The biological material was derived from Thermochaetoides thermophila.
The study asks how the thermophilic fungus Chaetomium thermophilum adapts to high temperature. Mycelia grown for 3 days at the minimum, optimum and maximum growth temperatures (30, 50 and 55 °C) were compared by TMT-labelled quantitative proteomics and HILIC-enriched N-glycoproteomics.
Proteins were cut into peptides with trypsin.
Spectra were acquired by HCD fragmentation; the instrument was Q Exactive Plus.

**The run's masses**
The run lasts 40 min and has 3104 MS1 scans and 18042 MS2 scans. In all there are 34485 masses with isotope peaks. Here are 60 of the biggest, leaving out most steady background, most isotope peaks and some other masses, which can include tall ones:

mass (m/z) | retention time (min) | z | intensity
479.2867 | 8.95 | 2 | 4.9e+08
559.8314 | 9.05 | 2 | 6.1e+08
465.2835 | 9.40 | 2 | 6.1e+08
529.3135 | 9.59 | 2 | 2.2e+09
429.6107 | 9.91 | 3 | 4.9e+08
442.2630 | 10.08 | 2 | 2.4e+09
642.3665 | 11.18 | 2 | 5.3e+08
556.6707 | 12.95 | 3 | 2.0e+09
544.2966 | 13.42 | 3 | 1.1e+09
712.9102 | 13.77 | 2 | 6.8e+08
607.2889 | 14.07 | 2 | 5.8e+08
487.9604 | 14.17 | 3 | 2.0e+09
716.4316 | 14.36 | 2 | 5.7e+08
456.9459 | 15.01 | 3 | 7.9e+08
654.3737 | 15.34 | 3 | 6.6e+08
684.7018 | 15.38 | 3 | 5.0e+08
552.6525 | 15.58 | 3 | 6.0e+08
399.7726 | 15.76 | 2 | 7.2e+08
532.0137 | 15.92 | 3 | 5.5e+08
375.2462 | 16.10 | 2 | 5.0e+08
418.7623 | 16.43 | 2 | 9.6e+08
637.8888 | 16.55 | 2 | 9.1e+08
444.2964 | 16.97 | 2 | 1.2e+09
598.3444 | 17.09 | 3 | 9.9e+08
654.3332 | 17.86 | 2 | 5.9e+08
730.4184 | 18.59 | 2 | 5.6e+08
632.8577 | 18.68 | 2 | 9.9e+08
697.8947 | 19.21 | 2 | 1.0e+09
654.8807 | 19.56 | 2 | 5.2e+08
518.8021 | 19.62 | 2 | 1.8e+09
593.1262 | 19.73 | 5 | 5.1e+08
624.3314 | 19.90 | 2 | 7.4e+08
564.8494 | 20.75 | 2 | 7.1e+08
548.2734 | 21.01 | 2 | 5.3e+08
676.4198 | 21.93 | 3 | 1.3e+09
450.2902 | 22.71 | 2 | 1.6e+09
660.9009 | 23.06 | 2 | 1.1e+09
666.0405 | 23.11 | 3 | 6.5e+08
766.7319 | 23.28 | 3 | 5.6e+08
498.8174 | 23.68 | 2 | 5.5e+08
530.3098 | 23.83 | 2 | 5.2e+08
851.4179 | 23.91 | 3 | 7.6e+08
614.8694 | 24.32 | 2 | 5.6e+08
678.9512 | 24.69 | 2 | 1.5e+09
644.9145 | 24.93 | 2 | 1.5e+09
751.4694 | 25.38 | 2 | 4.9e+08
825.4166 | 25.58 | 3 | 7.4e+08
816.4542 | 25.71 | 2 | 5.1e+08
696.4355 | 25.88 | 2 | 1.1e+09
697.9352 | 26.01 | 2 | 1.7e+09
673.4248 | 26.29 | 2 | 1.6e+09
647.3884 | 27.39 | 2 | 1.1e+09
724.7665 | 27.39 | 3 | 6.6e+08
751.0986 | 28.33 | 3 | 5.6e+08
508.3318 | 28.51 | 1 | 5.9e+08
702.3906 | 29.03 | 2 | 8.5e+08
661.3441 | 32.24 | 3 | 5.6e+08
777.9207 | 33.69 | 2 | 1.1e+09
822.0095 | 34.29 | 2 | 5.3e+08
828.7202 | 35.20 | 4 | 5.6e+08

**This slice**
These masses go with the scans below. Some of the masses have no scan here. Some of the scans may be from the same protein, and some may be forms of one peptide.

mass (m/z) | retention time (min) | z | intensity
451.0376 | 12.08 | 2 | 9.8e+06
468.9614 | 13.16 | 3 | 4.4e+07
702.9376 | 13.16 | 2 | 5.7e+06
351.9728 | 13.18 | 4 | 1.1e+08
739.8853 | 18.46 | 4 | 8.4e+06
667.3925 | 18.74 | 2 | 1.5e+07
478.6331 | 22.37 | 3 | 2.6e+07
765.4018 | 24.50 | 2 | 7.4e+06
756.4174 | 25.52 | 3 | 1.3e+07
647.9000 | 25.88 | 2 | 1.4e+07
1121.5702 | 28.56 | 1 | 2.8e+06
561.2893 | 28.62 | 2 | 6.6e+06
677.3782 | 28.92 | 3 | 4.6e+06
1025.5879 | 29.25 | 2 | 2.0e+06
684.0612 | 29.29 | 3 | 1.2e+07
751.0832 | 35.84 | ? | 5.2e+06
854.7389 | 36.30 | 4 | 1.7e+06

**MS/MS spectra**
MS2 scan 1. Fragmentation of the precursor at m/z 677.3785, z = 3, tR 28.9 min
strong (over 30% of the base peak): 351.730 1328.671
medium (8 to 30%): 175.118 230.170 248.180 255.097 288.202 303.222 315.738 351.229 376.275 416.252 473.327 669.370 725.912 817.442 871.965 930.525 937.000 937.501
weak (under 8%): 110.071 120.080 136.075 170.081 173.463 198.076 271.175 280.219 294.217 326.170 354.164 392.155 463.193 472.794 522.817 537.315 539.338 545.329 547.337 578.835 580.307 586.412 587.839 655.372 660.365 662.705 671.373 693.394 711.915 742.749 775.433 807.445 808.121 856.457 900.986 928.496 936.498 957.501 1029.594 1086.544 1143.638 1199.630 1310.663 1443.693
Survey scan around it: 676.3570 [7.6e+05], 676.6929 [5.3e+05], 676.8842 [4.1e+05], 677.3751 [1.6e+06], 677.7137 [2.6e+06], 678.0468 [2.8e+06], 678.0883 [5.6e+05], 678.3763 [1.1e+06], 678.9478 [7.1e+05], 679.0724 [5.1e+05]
Interpreted peaks: 351.730 (b2++) | 1328.671 (y10) | 288.202 (y2) | 669.370 (b7++) | 725.912 (b8++) | 871.965 (b10++) | 175.118 (y1) | 230.170 (whole tag) | 416.252 (b3++) | 537.315 (b5++) | 587.839 (b6++) | 807.445 (b9++) | 136.075 (immonium Y) | 957.501 (y7) | 693.394 (y5) | 1199.630 (y9) | 671.373 (precursor-H2O+++) | 294.217 (b1++) | 660.365 (b7-H2O++) | 856.457 (y6) | 1086.544 (y8) | 1443.693 (y11) | 580.307 (y4) | 1310.663 (y10-H2O) | 578.835 (b6-H2O++) | 472.794 (b4++) | 271.175 (y2-NH3)
Possible peptides:
1. [TMT6plex]-K[TMT6plex]N[Deamidated]ELETYIYELR (prob. 0.99)

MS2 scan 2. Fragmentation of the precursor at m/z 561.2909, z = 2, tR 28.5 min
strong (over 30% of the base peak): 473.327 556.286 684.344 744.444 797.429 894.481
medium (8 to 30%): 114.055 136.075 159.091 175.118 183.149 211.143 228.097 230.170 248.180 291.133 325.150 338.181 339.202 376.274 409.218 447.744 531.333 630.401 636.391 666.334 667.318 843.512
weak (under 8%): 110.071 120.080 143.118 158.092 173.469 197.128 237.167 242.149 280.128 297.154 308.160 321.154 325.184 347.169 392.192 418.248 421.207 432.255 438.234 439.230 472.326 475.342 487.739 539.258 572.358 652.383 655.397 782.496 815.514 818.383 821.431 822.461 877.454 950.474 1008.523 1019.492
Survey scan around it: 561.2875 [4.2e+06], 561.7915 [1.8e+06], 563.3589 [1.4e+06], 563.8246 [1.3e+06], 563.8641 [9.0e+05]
Interpreted peaks: 684.344 (y5) | 894.481 (y7) | 797.429 (y6) | 556.286 (y4) | 183.149 (internal PL-CO) | 667.318 (y5-NH3) | 228.097 (b2) | 409.218 (y3) | 339.202 (internal PLQ) | 175.118 (y1) | 114.055 (b1) | 211.143 (internal PL) | 447.744 (y7++) | 325.150 (b3) | 136.075 (immonium Y) | 338.181 (y2) | 421.207 (b4-NH3) | 120.080 (immonium F) | 297.154 (a3) | 321.154 (y2-NH3) | 877.454 (y7-NH3) | 325.184 (internal NPL) | 242.149 (internal LQ) | 539.258 (y4-NH3) | 439.230 (y7-NH3++) | 158.092 (y1-NH3) | 438.234 (b4) | 392.192 (y3-NH3) | 347.169 (internal QFA) | 1008.523 (y8)
Possible peptides:
1. [Acetyl]-ANPLQFAYR (prob. 0.99)

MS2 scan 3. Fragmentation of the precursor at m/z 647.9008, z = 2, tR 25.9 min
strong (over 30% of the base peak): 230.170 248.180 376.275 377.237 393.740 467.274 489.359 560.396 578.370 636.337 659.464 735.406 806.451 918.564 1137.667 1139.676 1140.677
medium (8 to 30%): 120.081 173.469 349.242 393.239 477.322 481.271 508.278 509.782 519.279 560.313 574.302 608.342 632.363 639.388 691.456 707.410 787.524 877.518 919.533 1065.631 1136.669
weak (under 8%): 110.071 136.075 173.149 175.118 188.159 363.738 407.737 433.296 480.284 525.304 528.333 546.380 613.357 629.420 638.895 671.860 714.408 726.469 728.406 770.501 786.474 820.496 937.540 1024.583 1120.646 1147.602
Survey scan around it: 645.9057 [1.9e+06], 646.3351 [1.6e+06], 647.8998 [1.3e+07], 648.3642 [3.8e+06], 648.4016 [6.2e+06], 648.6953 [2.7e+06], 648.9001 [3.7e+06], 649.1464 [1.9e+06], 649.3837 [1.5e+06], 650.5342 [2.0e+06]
Interpreted peaks: 230.170 (whole tag) | 376.275 (y1) | 636.337 (b3) | 560.396 (y3) | 377.237 (b1) | 735.406 (b4) | 659.464 (y4) | 918.564 (y6) | 489.359 (y2) | 508.278 (b2) | 919.533 (b6) | 787.524 (y5) | 349.242 (a1) | 639.388 (precursor-NH3++) | 120.081 (immonium F) | 608.342 (a3) | 707.410 (a4) | 480.284 (a2) | 638.895 (precursor-H2O++) | 770.501 (y5-NH3)
Possible peptides:
1. [TMT6plex]-FMQVAIK[TMT6plex] (prob. 0.99)

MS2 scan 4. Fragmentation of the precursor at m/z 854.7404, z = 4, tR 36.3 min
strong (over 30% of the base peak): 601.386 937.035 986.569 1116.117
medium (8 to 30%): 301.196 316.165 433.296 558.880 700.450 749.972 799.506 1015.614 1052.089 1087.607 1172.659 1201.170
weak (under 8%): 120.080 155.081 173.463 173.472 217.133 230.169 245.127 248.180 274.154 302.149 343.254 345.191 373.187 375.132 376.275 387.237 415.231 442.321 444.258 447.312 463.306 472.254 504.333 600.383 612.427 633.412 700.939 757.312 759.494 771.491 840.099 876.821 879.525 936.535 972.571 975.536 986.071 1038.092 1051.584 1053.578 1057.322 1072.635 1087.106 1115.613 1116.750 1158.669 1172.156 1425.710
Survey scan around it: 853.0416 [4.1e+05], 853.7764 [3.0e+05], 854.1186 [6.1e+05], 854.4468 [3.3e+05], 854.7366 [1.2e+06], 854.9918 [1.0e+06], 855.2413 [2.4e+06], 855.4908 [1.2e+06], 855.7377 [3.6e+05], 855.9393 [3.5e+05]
Interpreted peaks: 601.386 (y4) | 1116.117 (b17++) | 937.035 (b13++) | 986.569 (b14++) | 1052.089 (b15++) | 1087.607 (b16++) | 1201.170 (b19++) | 558.880 (b6++) | 700.450 (y5) | 1172.659 (b18++) | 301.196 (y4++) | 799.506 (b11++) | 433.296 (y2) | 1015.614 (y8) | 749.972 (b10++) | 316.165 (internal PFA) | 504.333 (y3) | 217.133 (internal PF-CO) | 230.169 (whole tag) | 376.275 (y1) | 771.491 (y6) | 1072.635 (y9) | 1116.750 (b6) | 155.081 (internal PG) | 373.187 (internal MAGI) | 245.127 (internal PF) | 302.149 (internal GPF) | 879.525 (b12++) | 120.080 (immonium F) | 343.254 (b1) | 415.231 (internal IGPF) | 759.494 (b5) | 375.132 (internal VC[Carbamidomethyl]D) | 442.321 (b2) | 612.427 (b4)
Possible peptides:
1. [TMT6plex]-IVGLFK[TMT6plex]PGEVVC[Carbamidomethyl]DVMAGIGPFAVPAGK[TMT6plex] (prob. 0.99)

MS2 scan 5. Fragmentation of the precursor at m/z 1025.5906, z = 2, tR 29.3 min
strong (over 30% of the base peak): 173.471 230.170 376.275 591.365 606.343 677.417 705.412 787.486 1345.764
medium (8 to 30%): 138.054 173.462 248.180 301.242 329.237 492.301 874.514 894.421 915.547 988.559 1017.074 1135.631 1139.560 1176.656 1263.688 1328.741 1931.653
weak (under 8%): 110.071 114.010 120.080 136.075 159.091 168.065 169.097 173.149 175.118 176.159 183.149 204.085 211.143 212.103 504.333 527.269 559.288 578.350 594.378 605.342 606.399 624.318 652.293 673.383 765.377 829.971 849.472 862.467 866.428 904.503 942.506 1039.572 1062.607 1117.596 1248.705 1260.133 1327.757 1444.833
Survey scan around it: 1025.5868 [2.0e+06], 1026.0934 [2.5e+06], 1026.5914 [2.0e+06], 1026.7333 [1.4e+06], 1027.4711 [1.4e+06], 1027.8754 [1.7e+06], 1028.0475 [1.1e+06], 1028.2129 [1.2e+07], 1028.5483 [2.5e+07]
Interpreted peaks: 606.343 (b3) | 1345.764 (y10) | 705.412 (b4) | 230.170 (whole tag) | 376.275 (y1) | 677.417 (a4) | 787.486 (y5) | 591.365 (y3) | 329.237 (b1) | 301.242 (a1) | 1017.074 (precursor-NH3++) | 492.301 (b2) | 874.514 (y6) | 988.559 (y7) | 1135.631 (y8) | 915.547 (b6) | 1328.741 (y10-NH3) | 1263.688 (b9) | 1176.656 (b8) | 673.383 (y10++) | 120.080 (immonium F) | 578.350 (a3) | 136.075 (immonium Y) | 1444.833 (y11) | 504.333 (y2) | 1062.607 (b7) | 183.149 (internal PL-CO) | 211.143 (internal PL) | 1248.705 (y9) | 1327.757 (y10-H2O) | 559.288 (internal PLFNS)
Possible peptides:
1. [TMT6plex]-VYNVPLFNSPVSQK[TMT6plex] (prob. 0.99)

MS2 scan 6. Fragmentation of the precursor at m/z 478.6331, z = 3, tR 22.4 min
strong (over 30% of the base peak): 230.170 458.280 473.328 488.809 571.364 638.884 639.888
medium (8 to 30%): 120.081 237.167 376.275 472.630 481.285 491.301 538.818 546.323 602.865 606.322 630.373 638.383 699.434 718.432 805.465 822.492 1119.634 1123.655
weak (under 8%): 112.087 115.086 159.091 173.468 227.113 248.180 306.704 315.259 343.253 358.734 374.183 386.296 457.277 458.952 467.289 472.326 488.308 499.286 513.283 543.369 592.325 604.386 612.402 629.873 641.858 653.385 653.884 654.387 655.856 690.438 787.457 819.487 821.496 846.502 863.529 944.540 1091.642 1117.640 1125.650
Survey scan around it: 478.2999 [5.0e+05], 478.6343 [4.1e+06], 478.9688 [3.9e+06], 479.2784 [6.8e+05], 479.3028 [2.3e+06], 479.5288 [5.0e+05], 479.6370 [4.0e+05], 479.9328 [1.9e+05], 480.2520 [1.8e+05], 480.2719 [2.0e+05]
Interpreted peaks: 473.328 (y2) | 488.809 (y6++) | 458.280 (b2) | 571.364 (b3) | 230.170 (whole tag) | 120.081 (immonium F) | 376.275 (y1) | 718.432 (b4) | 481.285 (b6++) | 546.323 (y7++) | 699.434 (y4-NH3) | 237.167 (y2++) | 472.630 (precursor-H2O+++) | 805.465 (b5) | 343.253 (b1) | 612.402 (y3-NH3) | 315.259 (a1) | 543.369 (a3) | 846.502 (y5-NH3) | 112.087 (immonium R-NH3) | 944.540 (b6-NH3) | 306.704 (y3-NH3++) | 1091.642 (y7) | 690.438 (a4) | 358.734 (y4++) | 863.529 (y5) | 787.457 (b5-H2O)
Possible peptides:
1. [TMT6plex]-IDIFSRPK[TMT6plex] (prob. 0.99)

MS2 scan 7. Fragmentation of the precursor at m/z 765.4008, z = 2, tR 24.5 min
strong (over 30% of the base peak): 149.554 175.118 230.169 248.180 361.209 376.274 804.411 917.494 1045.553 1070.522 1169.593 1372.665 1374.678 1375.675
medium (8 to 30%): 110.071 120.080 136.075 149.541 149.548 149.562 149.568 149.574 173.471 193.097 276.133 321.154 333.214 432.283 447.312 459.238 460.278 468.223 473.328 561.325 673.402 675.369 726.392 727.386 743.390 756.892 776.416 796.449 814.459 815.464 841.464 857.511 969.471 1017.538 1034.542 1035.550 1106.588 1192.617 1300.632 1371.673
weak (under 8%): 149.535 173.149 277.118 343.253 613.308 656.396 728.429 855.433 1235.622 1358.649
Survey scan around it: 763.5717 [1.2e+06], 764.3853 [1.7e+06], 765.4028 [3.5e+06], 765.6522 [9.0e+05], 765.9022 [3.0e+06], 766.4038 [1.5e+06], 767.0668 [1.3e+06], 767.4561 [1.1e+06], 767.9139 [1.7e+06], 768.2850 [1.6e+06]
Interpreted peaks: 230.169 (whole tag) | 804.411 (b5) | 1169.593 (y9) | 361.209 (b1) | 1070.522 (y8) | 917.494 (b6) | 1045.553 (b7) | 175.118 (y1) | 726.392 (y5) | 460.278 (b2) | 136.075 (immonium Y) | 756.892 (precursor-NH3++) | 333.214 (a1) | 120.080 (immonium F) | 675.369 (b4) | 321.154 (y2-NH3) | 1192.617 (b8) | 969.471 (y7) | 776.416 (a5) | 276.133 (internal QF) | 561.325 (b3) | 432.283 (a2) | 468.223 (y3-NH3) | 855.433 (y6) | 613.308 (y4)
Possible peptides:
1. [TMT6plex]-MVTNEIQFYR (prob. 0.99)

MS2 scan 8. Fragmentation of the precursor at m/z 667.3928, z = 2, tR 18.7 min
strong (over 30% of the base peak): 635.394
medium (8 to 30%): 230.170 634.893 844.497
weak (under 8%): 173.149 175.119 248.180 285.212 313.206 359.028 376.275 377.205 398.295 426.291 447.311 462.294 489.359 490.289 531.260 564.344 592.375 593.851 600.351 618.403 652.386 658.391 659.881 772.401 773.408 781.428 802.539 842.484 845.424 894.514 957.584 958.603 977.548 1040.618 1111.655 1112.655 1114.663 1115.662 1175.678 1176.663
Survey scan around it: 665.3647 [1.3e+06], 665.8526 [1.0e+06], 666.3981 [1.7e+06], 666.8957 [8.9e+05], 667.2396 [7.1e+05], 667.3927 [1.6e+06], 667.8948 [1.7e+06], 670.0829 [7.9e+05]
Interpreted peaks: 635.394 (precursor-CH4SO++) | 844.497 (y5) | 230.170 (whole tag) | 376.275 (y1) | 426.291 (b2-CH4SO) | 377.205 (b1) | 957.584 (y6) | 490.289 (b2) | 489.359 (y2) | 781.428 (b5-CH4SO) | 618.403 (y3) | 658.391 (precursor-H2O++) | 894.514 (b6-CH4SO) | 462.294 (a2) | 652.386 (b4-CH4SO) | 845.424 (b5)
Possible peptides:
1. [TMT6plex]-M[Oxidation]LPEEIK[TMT6plex] (prob. 0.99)

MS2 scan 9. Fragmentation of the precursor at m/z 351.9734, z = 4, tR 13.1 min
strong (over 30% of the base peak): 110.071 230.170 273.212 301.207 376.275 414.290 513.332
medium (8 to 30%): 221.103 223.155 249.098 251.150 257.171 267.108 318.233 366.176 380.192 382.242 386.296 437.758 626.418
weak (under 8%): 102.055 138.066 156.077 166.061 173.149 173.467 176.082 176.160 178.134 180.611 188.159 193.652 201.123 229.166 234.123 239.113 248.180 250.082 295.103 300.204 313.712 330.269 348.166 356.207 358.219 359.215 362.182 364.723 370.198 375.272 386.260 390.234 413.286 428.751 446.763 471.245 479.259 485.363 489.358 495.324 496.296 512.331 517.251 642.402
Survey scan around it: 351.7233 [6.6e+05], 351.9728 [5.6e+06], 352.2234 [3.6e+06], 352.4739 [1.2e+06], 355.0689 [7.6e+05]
Interpreted peaks: 301.207 (b1) | 513.332 (y2) | 414.290 (b2) | 376.275 (y1) | 230.170 (whole tag) | 110.071 (immonium H) | 273.212 (a1) | 267.108 (internal EH) | 626.418 (y3) | 249.098 (internal EH-H2O) | 386.296 (a2) | 257.171 (y2++) | 251.150 (internal HL) | 223.155 (internal HL-CO) | 366.176 (internal VEH) | 380.192 (internal EHL) | 437.758 (y5-H2O++) | 382.242 (y4++) | 313.712 (y3++) | 362.182 (internal EHL-H2O) | 642.402 (b4) | 446.763 (y5++) | 496.296 (y6++) | 239.113 (internal EH-CO) | 495.324 (y2-H2O) | 102.055 (immonium E) | 348.166 (internal VEH-H2O) | 517.251 (internal EHLH) | 479.259 (internal IVEH) | 390.234 (b5++) | 485.363 (a3)
Possible peptides:
1. [TMT6plex]-AIVEHLHK[TMT6plex] (prob. 0.99)

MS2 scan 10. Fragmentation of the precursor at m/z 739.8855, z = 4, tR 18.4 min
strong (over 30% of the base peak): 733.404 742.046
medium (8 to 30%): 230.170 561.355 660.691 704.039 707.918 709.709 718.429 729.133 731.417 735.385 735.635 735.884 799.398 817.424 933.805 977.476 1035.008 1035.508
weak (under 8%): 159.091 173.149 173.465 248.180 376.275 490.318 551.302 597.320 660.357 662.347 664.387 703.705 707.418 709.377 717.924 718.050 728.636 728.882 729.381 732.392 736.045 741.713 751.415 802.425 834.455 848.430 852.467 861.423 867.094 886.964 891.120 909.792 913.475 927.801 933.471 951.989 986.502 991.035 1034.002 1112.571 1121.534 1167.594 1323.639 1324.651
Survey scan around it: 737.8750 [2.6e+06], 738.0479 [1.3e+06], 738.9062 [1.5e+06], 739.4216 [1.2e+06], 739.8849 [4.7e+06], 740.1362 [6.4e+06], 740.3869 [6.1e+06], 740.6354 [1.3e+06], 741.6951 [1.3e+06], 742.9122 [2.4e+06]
Interpreted peaks: 742.046 (b15+++) | 733.404 (y5) | 660.691 (b13+++) | 561.355 (y3) | 817.424 (y11++) | 230.170 (whole tag) | 735.884 (precursor-NH3++++ isotope) | 799.398 (b17+++) | 735.635 (precursor-NH3++++) | 735.385 (precursor-H2O++++) | 704.039 (b14+++ isotope) | 977.476 (y7) | 662.347 (b9++) | 159.091 (immonium W) | 376.275 (y1) | 852.467 (b6) | 703.705 (b14+++) | 848.430 (y6) | 664.387 (b4) | 751.415 (b5) | 551.302 (b3) | 490.318 (y2) | 886.964 (y12-NH3++) | 597.320 (y12+++) | 736.045 (y15+++) | 834.455 (b6-H2O) | 1112.571 (b15++) | 1167.594 (b8)
Possible peptides:
1. [TMT6plex]-GTYLSTWERPSK[TMT6plex]DEN[Deamidated]GDANK[TMT6plex] (prob. 0.98)

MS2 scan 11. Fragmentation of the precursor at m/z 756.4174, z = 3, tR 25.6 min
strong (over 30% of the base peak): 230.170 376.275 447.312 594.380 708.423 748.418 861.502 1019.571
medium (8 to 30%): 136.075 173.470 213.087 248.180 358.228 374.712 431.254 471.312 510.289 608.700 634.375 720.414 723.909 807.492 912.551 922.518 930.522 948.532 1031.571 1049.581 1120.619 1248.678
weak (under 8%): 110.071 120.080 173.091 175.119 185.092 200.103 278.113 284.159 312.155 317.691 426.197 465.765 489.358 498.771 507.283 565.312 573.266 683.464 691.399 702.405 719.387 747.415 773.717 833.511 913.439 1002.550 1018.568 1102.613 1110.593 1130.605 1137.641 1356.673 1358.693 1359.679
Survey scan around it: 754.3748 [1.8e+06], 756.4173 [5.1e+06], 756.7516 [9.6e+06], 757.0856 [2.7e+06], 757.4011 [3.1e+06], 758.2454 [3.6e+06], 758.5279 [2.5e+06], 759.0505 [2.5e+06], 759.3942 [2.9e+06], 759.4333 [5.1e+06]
Interpreted peaks: 748.418 (b4) | 1019.571 (y7) | 708.423 (y4) | 447.312 (y2) | 376.275 (y1) | 861.502 (b5) | 230.170 (whole tag) | 594.380 (y3) | 471.312 (b2) | 634.375 (b3) | 213.087 (internal PD) | 948.532 (b6) | 807.492 (y5) | 1248.678 (b9) | 1120.619 (b8) | 358.228 (b1) | 1031.571 (b7-H2O) | 1049.581 (b7) | 922.518 (y6) | 930.522 (b6-H2O) | 136.075 (immonium Y) | 510.289 (y7++) | 426.197 (internal PDVN) | 1002.550 (y7-NH3) | 1102.613 (b8-H2O) | 312.155 (internal PDV) | 173.091 (internal TA) | 565.312 (y8-H2O++) | 833.511 (a5) | 691.399 (y4-NH3) | 120.080 (immonium F) | 1130.605 (y8-NH3) | 278.113 (internal YN) | 200.103 (internal AQ) | 185.092 (internal PD-CO) | 573.266 (internal PDVNF)
Possible peptides:
1. [TMT6plex]-QIYNISTAQPDVNFAK[TMT6plex] (prob. 0.99)

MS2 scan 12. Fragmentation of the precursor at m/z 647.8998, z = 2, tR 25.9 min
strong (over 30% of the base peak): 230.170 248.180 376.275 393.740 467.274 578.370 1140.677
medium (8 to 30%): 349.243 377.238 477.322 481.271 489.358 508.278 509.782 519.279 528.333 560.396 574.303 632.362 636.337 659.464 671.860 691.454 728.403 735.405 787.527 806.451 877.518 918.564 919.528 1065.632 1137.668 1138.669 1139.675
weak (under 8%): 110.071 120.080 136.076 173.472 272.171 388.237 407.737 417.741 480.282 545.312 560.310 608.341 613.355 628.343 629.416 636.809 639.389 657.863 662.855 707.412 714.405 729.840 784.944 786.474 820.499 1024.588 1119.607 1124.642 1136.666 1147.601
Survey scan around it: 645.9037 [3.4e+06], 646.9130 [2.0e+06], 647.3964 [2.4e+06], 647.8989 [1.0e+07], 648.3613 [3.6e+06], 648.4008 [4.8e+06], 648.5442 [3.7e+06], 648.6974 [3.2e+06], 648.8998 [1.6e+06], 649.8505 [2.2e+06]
Same precursor as scan 3 and at about the same time. The peaks in common include scan 3's b4, b6, y1, y2, y3, y4, y5 and y6.
Interpreted peaks: 230.170 (whole tag) | 376.275 (y1) | 636.337 (b3) | 560.396 (y3) | 377.238 (b1) | 735.405 (b4) | 918.564 (y6) | 489.358 (y2) | 659.464 (y4) | 508.278 (b2) | 919.528 (b6) | 787.527 (y5) | 349.243 (a1) | 120.080 (immonium F) | 608.341 (a3) | 639.389 (precursor-NH3++) | 707.412 (a4) | 480.282 (a2)
Possible peptides:
1. [TMT6plex]-FMQVAIK[TMT6plex] (prob. 0.99)

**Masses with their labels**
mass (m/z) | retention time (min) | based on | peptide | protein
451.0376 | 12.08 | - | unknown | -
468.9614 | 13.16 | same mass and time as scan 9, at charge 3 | [TMT6plex]-AIVEHLHK[TMT6plex] | Uncharacterized protein (G0S8H3)
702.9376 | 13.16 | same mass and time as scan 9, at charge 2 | [TMT6plex]-AIVEHLHK[TMT6plex] | Uncharacterized protein (G0S8H3)
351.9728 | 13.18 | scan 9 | [TMT6plex]-AIVEHLHK[TMT6plex] | Uncharacterized protein (G0S8H3)
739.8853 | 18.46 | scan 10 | [TMT6plex]-GTYLSTWERPSK[TMT6plex]DEN[Deamidated]GDANK[TMT6plex] | Eukaryotic translation initiation factor 2A (G0S2J1)
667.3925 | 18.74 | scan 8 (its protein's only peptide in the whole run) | [TMT6plex]-M[Oxidation]LPEEIK[TMT6plex] | Ribonuclease III-like protein (G0SCV2) (rests on one peptide)
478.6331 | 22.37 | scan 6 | [TMT6plex]-IDIFSRPK[TMT6plex] | Uncharacterized protein (G0S8H3)
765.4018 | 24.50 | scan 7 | [TMT6plex]-MVTNEIQFYR | Eukaryotic translation initiation factor 2A (G0S2J1)
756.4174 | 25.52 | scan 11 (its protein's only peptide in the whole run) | [TMT6plex]-QIYNISTAQPDVNFAK[TMT6plex] | FAD-binding domain-containing protein (G0S5K6) (rests on one peptide)
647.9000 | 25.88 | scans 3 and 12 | [TMT6plex]-FMQVAIK[TMT6plex] | TRM5
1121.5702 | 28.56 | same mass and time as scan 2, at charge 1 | [Acetyl]-ANPLQFAYR | Eukaryotic translation initiation factor 2A (G0S2J1)
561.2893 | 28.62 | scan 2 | [Acetyl]-ANPLQFAYR | Eukaryotic translation initiation factor 2A (G0S2J1)
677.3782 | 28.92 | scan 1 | [TMT6plex]-K[TMT6plex]N[Deamidated]ELETYIYELR | Uncharacterized protein (G0S8H3)
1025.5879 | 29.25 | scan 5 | [TMT6plex]-VYNVPLFNSPVSQK[TMT6plex] | Eukaryotic translation initiation factor 2A (G0S2J1)
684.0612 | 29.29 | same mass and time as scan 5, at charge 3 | [TMT6plex]-VYNVPLFNSPVSQK[TMT6plex] | Eukaryotic translation initiation factor 2A (G0S2J1)
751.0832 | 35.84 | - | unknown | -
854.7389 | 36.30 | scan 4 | [TMT6plex]-IVGLFK[TMT6plex]PGEVVC[Carbamidomethyl]DVMAGIGPFAVPAGK[TMT6plex] | TRM5

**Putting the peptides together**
- Scans 1, 6 and 9: 3 peptides of Uncharacterized protein (CTHT_0029880, G0S8H3, Chaetomium thermophilum). These scans cover residues 238-245, 253-260 and 598-609 of its 757 residues.
- Scans 2, 5, 7 and 10: 4 peptides of Eukaryotic translation initiation factor 2A (CTHT_0017410, G0S2J1, Chaetomium thermophilum). These scans cover residues 2-10, 85-104, 149-158 and 203-216 of its 677 residues.
- Scans 3, 4 and 12: 2 peptides of tRNA (guanine(37)-N1)-methyltransferase (TRM5, G0SEU7, Chaetomium thermophilum). These scans cover residues 613-639 and 656-662 of its 903 residues.